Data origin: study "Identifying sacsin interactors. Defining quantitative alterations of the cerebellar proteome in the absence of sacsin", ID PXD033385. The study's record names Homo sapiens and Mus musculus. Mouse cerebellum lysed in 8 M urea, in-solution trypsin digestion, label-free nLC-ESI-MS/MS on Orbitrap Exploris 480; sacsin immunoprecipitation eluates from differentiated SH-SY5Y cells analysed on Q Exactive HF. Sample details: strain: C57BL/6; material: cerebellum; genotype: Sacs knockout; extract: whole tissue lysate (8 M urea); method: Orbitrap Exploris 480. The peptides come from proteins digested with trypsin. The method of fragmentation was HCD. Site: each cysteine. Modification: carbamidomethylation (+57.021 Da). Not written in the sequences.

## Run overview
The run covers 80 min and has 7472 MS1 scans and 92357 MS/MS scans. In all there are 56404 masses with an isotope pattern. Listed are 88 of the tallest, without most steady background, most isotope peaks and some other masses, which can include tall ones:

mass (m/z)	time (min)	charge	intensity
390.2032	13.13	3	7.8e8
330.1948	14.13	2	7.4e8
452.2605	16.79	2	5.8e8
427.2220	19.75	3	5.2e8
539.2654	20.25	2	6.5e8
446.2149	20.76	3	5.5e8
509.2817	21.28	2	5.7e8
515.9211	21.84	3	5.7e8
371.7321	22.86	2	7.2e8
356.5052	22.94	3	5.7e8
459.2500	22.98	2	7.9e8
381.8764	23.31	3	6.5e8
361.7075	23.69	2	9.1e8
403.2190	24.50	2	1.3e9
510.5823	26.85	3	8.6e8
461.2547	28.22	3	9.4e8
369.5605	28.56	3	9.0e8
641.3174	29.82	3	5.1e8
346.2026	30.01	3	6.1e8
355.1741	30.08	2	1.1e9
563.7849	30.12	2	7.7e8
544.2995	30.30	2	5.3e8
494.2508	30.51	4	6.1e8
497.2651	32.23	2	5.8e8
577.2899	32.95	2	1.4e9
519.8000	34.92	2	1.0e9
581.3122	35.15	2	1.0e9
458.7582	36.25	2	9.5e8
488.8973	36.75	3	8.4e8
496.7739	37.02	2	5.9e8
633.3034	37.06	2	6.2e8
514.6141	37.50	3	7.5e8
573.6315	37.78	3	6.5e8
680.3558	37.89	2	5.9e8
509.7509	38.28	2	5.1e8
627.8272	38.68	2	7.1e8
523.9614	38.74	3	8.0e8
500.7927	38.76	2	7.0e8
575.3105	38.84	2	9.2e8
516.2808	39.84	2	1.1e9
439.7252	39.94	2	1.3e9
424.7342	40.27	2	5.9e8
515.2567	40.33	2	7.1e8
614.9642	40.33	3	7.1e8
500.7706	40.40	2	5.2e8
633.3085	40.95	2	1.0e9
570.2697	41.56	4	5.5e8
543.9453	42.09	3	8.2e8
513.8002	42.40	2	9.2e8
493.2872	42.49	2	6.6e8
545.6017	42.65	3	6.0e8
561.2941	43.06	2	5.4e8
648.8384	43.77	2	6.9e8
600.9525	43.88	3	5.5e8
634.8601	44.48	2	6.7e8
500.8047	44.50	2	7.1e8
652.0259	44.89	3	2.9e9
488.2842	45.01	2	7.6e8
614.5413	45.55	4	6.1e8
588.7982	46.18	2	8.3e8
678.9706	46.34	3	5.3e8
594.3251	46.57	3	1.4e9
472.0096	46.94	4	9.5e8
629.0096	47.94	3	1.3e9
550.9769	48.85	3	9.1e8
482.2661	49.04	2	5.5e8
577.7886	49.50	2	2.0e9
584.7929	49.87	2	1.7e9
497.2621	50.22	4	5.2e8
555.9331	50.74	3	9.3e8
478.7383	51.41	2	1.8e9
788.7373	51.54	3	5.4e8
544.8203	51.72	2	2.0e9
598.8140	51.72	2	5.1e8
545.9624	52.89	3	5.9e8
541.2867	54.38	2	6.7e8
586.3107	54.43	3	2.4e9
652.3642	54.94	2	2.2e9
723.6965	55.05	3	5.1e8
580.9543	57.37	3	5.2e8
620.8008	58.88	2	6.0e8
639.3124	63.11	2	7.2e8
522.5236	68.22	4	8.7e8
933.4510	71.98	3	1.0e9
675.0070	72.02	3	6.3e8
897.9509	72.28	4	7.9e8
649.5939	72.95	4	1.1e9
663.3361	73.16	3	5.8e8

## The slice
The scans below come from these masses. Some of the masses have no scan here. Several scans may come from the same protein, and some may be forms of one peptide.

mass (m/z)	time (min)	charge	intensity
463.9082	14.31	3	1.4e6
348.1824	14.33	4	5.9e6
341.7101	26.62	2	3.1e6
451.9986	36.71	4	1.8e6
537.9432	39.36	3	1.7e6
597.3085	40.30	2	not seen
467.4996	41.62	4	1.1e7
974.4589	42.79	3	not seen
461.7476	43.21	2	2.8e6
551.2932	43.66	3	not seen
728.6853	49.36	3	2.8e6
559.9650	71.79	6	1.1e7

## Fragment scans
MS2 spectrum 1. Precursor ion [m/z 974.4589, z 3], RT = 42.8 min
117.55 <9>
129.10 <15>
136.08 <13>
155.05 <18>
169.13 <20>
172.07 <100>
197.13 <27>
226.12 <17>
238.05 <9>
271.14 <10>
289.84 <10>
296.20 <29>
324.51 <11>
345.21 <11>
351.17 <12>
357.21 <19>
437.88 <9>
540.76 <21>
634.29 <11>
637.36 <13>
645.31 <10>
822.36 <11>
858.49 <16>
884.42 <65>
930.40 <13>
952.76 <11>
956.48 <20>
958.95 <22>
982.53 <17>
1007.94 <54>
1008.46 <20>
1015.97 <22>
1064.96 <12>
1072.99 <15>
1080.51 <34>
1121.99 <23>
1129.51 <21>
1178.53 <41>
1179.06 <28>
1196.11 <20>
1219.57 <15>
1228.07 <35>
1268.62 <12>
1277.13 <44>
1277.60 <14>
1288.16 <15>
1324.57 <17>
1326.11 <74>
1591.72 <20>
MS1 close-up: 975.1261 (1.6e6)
Peak labels:
129.10 y1-H2O
136.08 imm(Y)
155.05 b2-NH3
169.13 internal VP-CO
172.07 b2
197.13 internal VP
271.14 b3
296.20 internal VPV
345.21 y3
351.17 b4-NH3
540.76 y10++
637.36 internal PVVLNN
884.42 y24+++
958.95 y18-H3PO4++
982.53 y10-H3PO4
1007.94 y18++
1015.97 y19-H3PO4++
1064.96 y19++
1072.99 y20-H3PO4++
1080.51 y10
1121.99 y20++
1178.53 y21++
1179.06 y22-H3PO4++
1228.07 y22++
1277.13 y24-H3PO4++
1277.60 y23++
1326.11 y24++
ID: GNVPVVLNNPYSENEQSPASGKQS(ph)PTK
Certainty: leaning, 80%
Not ruled out: GNVPVVLNNPYSENEQSPAS(ph)GKQSPTK (doubtful, 5%)
The peaks do not settle the modification site.
Source protein: Nitric oxide synthase 1 (Nos1, Q9Z0J4)

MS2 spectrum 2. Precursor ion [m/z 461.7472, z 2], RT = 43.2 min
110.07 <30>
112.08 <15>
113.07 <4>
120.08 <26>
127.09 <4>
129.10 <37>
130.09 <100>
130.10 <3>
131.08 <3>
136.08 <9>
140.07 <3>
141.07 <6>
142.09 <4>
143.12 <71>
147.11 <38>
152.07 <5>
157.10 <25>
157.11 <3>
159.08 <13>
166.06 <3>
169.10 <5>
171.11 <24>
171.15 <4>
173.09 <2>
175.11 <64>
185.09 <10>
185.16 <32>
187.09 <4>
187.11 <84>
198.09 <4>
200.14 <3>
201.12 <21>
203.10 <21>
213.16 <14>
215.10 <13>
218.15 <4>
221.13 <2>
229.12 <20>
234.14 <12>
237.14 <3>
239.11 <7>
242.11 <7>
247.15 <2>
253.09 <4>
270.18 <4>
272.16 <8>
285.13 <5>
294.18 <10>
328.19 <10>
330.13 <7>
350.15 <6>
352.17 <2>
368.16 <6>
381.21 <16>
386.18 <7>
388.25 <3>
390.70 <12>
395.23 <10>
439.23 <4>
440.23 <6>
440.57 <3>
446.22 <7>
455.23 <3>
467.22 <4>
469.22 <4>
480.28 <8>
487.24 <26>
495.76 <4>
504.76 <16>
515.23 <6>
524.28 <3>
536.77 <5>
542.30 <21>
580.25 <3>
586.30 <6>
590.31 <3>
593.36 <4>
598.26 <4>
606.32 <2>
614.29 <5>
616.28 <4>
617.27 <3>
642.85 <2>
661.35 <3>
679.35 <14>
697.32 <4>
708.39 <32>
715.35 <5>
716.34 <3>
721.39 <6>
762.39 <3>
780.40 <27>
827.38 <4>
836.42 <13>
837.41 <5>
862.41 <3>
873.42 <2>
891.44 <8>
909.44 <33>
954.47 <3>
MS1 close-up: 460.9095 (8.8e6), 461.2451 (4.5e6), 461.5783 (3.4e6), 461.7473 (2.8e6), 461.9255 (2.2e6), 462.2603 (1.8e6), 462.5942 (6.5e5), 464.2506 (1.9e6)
Peak labels:
120.08 imm(F)
129.10 y1-H2O
130.09 y1-NH3
147.11 y1
187.11 a2
215.10 b2
234.14 y2
328.19 internal VDI
330.13 b3
381.21 y3
395.23 y7-H2O++
480.28 y4
593.36 y5
708.39 y6
ID: DVDIVFSK
Certainty: confident, 99%
Source protein: Tubulin polymerization-promoting protein (Tppp, Q7TQD2) (or a close relative)

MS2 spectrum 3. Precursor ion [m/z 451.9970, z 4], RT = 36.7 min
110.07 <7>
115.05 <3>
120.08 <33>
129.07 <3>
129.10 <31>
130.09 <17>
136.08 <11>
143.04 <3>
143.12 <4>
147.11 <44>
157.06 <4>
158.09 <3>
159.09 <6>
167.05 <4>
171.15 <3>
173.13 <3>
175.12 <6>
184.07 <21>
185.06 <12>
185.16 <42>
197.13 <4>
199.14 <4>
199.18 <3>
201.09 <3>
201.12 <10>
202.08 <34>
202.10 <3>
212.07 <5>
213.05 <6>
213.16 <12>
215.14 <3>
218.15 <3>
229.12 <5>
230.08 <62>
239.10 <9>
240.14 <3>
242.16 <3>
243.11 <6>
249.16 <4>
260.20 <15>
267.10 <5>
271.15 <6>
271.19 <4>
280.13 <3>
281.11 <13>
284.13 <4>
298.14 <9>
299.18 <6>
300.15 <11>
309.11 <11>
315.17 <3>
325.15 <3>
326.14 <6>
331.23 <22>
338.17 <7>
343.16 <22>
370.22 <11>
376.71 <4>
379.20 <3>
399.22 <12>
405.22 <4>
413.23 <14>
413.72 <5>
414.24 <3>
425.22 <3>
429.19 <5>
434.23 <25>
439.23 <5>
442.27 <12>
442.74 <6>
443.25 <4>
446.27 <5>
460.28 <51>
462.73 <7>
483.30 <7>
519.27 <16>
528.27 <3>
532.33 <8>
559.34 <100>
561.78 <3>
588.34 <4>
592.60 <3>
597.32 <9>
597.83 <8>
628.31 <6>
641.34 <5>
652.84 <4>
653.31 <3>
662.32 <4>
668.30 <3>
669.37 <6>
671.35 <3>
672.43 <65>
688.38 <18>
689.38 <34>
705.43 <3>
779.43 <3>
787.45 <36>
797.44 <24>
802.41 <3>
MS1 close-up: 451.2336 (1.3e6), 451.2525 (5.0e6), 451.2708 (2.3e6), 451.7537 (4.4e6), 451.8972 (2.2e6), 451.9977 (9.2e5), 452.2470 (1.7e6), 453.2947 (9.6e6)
Peak labels:
129.10 y1-H2O
130.09 y1-NH3
136.08 imm(Y)
147.11 y1
242.16 b4++
271.15 b2
370.22 b3
405.22 y6++
462.73 y7++
483.30 b4
519.27 y8++
597.32 y10++
652.84 y11-H2O++
653.31 y5
669.37 b6
ID: NRVLEGVIDRYQQSK
Certainty: fairly confident, 90%
Source protein: E3 ubiquitin-protein ligase TRIM9 (Trim9, Q8C7M3)

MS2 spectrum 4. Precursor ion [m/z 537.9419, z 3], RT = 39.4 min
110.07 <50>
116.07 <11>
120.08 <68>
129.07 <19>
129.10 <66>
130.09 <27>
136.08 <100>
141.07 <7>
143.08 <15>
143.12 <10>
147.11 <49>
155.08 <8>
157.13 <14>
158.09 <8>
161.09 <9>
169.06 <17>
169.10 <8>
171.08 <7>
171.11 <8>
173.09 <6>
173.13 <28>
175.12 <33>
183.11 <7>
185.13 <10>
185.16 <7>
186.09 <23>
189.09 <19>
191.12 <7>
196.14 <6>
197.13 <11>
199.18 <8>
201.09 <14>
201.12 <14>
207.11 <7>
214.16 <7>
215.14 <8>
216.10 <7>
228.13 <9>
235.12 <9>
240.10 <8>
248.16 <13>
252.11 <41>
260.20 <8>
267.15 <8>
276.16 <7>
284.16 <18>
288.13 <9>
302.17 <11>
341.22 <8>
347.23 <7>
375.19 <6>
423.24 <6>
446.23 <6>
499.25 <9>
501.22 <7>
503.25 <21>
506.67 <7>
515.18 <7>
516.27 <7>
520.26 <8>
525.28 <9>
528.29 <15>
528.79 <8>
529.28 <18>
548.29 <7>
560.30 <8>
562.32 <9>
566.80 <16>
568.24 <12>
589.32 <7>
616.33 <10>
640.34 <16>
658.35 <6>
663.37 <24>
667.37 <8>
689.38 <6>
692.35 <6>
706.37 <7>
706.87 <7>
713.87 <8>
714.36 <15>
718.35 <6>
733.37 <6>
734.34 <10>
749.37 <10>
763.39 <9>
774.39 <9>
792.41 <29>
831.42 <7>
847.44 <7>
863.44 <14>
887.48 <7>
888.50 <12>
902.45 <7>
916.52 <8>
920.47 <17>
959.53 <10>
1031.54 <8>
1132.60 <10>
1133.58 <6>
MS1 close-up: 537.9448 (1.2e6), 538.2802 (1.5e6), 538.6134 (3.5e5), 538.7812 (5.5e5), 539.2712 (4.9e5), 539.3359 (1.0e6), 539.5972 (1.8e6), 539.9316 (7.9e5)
Peak labels:
120.08 imm(F)
129.10 y1-H2O
130.09 y1-NH3
147.11 y1
158.09 a2
169.06 b2-NH3
186.09 b2
260.20 y2
516.27 y9++
566.80 y10++
640.34 y11++
713.87 y12++
733.37 b13++
916.52 y8
1031.54 y9
1132.60 y10
ID: GQFFTDSNGREILK
Certainty: confident, 99%
Source protein: Lysosomal alpha-mannosidase (Man2b1, O09159)

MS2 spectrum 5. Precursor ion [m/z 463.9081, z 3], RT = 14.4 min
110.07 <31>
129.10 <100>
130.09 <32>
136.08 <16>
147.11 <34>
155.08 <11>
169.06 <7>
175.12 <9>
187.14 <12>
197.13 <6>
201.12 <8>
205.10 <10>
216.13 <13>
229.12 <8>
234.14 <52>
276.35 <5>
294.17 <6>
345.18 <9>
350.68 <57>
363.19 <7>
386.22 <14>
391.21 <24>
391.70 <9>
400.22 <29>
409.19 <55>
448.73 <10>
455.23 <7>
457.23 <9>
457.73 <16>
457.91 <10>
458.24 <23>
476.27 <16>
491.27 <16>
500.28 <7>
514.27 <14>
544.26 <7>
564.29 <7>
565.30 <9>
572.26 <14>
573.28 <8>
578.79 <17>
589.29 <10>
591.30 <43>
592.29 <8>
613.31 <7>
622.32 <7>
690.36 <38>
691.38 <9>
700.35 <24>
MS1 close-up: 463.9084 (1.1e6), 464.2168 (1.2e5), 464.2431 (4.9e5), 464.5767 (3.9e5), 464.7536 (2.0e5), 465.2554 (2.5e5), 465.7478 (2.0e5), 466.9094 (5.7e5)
Peak labels:
110.07 imm(H)
129.10 y1-H2O
130.09 y1-NH3
136.08 imm(Y)
147.11 y1
201.12 internal DL-CO
205.10 b3++
216.13 y2-H2O
229.12 internal DL
234.14 y2
294.17 b2
345.18 y3-H2O
350.68 b5++
363.19 y3
391.21 b6-H2O++
391.70 b6-NH3++
400.22 b6++
409.19 b3
448.73 b7-H2O++
457.23 internal VDLE
457.73 b7++
457.91 precursor-H2O+++
458.24 precursor-NH3+++
476.27 y4
491.27 y8++
514.27 b8++
544.26 a4
572.26 b4
573.28 y5-H2O
578.79 b9++
591.30 y5
613.31 b10-H2O++
622.32 b10++
690.36 y6
700.35 b5
ID: HRDYKVDLESK
Certainty: confident, 99%
Source protein: Zinc finger matrin-type protein 2 (Zmat2, Q9CPW7)

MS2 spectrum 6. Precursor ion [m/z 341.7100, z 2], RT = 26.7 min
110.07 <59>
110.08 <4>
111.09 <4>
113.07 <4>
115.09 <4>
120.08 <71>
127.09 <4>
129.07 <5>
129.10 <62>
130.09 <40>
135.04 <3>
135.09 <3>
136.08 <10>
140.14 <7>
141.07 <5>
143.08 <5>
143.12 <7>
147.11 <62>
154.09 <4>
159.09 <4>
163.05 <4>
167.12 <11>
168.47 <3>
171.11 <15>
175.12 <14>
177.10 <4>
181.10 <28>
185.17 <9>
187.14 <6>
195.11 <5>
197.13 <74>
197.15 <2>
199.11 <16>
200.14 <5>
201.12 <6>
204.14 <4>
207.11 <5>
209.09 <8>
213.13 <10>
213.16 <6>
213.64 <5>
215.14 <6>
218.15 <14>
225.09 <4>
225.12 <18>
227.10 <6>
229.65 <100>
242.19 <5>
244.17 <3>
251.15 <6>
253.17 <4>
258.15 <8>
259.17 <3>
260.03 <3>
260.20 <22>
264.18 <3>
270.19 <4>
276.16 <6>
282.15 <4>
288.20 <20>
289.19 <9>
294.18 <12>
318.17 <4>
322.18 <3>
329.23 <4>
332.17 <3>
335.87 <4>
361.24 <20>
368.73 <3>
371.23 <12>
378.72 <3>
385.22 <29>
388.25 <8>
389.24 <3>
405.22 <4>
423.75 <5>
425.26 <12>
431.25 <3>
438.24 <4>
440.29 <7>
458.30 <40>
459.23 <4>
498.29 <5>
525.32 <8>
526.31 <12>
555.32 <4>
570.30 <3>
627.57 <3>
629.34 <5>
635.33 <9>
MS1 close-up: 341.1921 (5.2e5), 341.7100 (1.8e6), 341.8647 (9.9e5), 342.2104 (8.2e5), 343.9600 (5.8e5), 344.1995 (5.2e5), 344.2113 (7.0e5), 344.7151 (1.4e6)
Peak labels: no ion series assigned
ID: no confident match

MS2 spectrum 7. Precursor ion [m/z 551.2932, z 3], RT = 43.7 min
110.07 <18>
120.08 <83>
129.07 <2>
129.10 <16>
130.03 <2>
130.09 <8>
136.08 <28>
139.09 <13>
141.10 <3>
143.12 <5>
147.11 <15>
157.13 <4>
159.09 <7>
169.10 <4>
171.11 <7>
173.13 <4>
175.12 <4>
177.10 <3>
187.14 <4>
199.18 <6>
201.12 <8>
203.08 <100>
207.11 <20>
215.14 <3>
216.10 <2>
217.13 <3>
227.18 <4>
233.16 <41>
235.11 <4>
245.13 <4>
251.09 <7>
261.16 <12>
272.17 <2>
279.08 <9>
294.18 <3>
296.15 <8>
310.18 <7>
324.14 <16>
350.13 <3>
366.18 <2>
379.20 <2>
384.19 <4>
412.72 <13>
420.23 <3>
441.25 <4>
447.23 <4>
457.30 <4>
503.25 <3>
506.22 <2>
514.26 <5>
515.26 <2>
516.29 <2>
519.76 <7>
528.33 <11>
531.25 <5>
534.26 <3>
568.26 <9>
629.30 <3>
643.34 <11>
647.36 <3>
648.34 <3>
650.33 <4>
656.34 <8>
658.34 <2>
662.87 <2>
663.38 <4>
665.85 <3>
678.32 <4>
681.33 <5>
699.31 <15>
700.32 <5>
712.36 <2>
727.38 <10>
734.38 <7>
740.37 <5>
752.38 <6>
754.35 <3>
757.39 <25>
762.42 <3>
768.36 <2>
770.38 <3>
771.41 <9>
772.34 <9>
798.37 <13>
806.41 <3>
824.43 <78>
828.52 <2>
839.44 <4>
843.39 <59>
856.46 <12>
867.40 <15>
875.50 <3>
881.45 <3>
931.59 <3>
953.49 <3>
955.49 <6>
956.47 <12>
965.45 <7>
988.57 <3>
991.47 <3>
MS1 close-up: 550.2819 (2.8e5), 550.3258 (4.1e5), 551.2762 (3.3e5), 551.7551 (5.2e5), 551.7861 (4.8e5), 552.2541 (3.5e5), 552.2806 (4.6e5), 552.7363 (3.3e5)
Peak labels:
110.07 imm(H)
120.08 imm(F)
129.10 y1-H2O
130.09 y1-NH3
136.08 imm(Y)
143.12 a2
147.11 y1
171.11 b2
310.18 y2
447.23 y3
734.38 y6
771.41 b7
881.45 y7
ID: LGRFPEAFSSIHYK
Certainty: confident, 99%
Source protein: Zinc finger FYVE domain-containing protein 1 (Zfyve1, Q810J8)

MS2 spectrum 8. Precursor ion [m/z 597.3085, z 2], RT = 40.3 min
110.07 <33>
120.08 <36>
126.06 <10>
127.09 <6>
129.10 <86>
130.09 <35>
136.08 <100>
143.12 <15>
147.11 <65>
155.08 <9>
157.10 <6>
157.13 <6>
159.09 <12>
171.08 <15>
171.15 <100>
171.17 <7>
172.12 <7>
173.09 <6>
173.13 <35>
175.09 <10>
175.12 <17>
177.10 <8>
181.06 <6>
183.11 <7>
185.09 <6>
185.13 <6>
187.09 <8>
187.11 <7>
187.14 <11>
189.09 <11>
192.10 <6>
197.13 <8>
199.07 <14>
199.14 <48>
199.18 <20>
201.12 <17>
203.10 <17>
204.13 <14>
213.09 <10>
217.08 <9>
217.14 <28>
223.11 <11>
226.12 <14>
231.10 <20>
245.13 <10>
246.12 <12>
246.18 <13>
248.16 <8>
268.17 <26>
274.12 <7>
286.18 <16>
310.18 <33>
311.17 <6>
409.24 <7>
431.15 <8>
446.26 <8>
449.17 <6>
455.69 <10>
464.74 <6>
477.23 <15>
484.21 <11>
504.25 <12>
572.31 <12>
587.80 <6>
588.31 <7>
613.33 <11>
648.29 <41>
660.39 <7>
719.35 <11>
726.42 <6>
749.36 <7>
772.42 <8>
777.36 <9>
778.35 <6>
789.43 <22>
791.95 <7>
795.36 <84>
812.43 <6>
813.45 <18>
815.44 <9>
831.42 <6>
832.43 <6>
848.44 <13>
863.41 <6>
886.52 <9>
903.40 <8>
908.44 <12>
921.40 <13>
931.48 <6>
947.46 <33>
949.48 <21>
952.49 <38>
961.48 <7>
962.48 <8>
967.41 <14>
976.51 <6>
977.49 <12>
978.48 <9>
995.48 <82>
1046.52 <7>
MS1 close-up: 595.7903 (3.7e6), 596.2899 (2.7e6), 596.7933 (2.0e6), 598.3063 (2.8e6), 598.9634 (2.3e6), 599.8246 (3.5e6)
Peak labels:
120.08 imm(F)
129.10 y1-H2O
130.09 y1-NH3
147.11 y1
171.15 a2
187.11 y2-NH3
199.14 b2
204.13 y2
268.17 b3-H2O
286.18 b3
477.23 y5
588.31 precursor-H2O++
648.29 y7
795.36 y8
908.44 y9
995.48 y10
ID: VVSIFGNTGDGK
Certainty: confident, 99%
Source protein: Zinc finger FYVE domain-containing protein 1 (Zfyve1, Q810J8)

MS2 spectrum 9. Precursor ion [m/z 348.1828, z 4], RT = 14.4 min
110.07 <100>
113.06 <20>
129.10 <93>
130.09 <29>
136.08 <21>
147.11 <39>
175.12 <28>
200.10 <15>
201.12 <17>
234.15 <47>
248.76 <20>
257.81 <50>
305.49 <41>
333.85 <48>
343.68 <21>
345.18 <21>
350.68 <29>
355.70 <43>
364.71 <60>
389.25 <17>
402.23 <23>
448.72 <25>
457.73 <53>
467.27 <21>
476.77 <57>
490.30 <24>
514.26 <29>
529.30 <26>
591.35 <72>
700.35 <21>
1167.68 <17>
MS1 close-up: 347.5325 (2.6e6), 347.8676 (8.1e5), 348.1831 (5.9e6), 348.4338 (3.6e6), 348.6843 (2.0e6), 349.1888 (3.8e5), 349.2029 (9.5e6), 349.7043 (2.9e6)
The same neutral mass as scan 5, in a different charge state and at about the same time. The peaks in common include that scan's b5, b5++, b7++, y1 and y2.
Peak labels:
110.07 imm(H)
129.10 y1-H2O
130.09 y1-NH3
136.08 imm(Y)
147.11 y1
234.15 y2
305.49 b7+++
343.68 precursor-H2O++++
345.18 y3-H2O
350.68 b5++
448.72 b7-H2O++
457.73 b7++
700.35 b5
ID: HRDYKVDLESK
Certainty: confident, 99%
Source protein: Zinc finger matrin-type protein 2 (Zmat2, Q9CPW7)

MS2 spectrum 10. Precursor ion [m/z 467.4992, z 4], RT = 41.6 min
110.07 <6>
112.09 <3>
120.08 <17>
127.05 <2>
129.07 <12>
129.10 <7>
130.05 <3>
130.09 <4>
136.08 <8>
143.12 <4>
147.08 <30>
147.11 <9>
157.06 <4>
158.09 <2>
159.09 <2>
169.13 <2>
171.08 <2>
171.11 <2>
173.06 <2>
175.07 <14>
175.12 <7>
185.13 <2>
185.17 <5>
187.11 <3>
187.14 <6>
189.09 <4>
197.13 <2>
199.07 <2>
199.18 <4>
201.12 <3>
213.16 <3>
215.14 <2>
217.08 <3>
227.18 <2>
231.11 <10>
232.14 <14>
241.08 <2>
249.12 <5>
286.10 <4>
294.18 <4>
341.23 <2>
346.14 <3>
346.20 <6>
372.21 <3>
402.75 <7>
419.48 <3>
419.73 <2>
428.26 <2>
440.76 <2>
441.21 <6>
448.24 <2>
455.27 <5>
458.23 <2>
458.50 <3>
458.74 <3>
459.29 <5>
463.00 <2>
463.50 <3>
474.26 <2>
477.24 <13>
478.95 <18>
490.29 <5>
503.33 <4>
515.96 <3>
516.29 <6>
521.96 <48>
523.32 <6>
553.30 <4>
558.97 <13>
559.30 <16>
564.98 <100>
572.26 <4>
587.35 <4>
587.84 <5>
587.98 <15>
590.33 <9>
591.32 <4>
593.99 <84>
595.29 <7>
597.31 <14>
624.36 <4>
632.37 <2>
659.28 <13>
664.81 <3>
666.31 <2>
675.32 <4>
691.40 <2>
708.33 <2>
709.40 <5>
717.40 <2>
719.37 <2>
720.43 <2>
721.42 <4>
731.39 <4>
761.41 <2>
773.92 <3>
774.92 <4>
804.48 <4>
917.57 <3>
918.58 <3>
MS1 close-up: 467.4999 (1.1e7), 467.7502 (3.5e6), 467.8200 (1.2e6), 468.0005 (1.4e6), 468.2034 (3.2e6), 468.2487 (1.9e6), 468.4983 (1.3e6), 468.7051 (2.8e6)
Peak labels:
110.07 imm(H)
112.09 imm(R-NH3)
143.12 internal AV-CO
147.08 a2
157.06 b2-H2O
158.09 y1-NH3
171.11 internal AV
175.07 b2
175.12 y1
189.09 internal SE-CO
199.07 internal SE-H2O
199.18 internal LI-CO
217.08 internal SE
227.18 internal LI
232.14 y2
286.10 b3-H2O
294.18 y5++
440.76 y7++
455.27 y11+++
474.26 y4
478.95 y12+++
490.29 y8++
521.96 y13+++
564.98 y14+++
587.35 y5
593.99 y15+++
624.36 y10-NH3++
709.40 y12-NH3++
773.92 y13-NH3++
ID: SSEEAVREVHRLIEGR
Certainty: confident, 99%
Source protein: Tubulin polymerization-promoting protein (Tppp, Q7TQD2)

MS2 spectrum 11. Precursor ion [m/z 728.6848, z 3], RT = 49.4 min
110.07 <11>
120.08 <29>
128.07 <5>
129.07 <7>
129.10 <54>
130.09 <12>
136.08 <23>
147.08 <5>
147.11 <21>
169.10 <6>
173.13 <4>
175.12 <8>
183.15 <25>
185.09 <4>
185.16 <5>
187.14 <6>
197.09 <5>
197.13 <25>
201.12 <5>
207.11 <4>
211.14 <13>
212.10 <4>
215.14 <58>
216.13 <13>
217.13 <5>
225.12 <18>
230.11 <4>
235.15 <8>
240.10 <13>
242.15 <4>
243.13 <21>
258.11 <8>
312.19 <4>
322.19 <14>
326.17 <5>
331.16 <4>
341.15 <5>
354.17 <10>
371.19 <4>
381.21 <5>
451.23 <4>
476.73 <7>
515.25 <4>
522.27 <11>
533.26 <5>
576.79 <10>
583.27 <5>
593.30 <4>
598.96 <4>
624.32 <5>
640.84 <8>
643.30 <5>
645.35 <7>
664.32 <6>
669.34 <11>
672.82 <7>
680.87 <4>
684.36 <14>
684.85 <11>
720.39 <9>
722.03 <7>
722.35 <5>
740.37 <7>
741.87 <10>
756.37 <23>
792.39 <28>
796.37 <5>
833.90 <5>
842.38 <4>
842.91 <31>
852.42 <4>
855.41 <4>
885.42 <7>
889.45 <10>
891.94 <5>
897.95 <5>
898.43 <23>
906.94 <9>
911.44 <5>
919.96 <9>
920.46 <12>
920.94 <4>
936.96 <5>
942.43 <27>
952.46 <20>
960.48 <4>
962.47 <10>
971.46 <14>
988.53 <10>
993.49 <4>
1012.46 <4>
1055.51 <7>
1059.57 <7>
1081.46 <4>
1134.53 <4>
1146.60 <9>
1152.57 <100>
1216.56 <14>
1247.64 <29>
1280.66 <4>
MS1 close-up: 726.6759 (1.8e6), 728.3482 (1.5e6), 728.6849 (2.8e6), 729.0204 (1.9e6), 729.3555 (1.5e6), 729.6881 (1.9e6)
Peak labels:
120.08 imm(F)
175.12 y1
183.15 internal PL-CO
211.14 internal PL
212.10 internal QT-H2O
215.14 a2
216.13 internal SK
225.12 b2-H2O
230.11 internal QT
240.10 internal EQ-H2O
243.13 b2
258.11 internal EQ
322.19 y2
326.17 y5-H2O++
331.16 internal QTT
354.17 b3-H2O
371.19 internal LEQ
451.23 y3
522.27 y4
576.79 y10++
583.27 b5-H2O
640.84 y11++
669.34 y5
684.36 y12++
741.87 y13++
756.37 y6
792.39 y14++
833.90 y15-H2O++
842.91 y15++
885.42 y7
898.43 y16-NH3++
906.94 y16++
942.43 y8
962.47 y17-H2O++
971.46 y17++
1055.51 y9
1152.57 y10
1280.66 y11
ID: ELEQTTDSKPLGESFAEFR
Certainty: confident, 99%
Source protein: Synergin gamma (Synrg, Q5SV85)

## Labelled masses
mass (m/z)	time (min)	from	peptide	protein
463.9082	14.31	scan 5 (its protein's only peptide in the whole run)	HRDYKVDLESK	Zmat2 (rests on one peptide)
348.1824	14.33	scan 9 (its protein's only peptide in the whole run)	HRDYKVDLESK	Zmat2 (rests on one peptide)
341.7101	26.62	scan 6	not assigned	-
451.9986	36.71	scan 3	NRVLEGVIDRYQQSK	Trim9
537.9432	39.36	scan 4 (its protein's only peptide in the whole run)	GQFFTDSNGREILK	Man2b1 (rests on one peptide)
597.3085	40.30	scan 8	VVSIFGNTGDGK	Zfyve1
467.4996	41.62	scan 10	SSEEAVREVHRLIEGR	Tppp
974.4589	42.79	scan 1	GNVPVVLNNPYSENEQSPASGKQS(ph)PTK (site uncertain)	Nos1
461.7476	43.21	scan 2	DVDIVFSK	Tppp (or a close relative)
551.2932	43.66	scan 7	LGRFPEAFSSIHYK	Zfyve1
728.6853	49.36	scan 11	ELEQTTDSKPLGESFAEFR	Synrg
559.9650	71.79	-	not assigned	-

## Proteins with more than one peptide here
- Scans 2 and 10: 2 peptides of Tubulin polymerization-promoting protein (Tppp, Q7TQD2). These scans cover residues 94-101 and 131-146 of its 218 residues. 1 of the peptides could also come from a close relative.
- Scans 7 and 8: 2 peptides of Zinc finger FYVE domain-containing protein 1 (Zfyve1, Q810J8). These scans cover residues 182-193 and 347-360 of its 777 residues.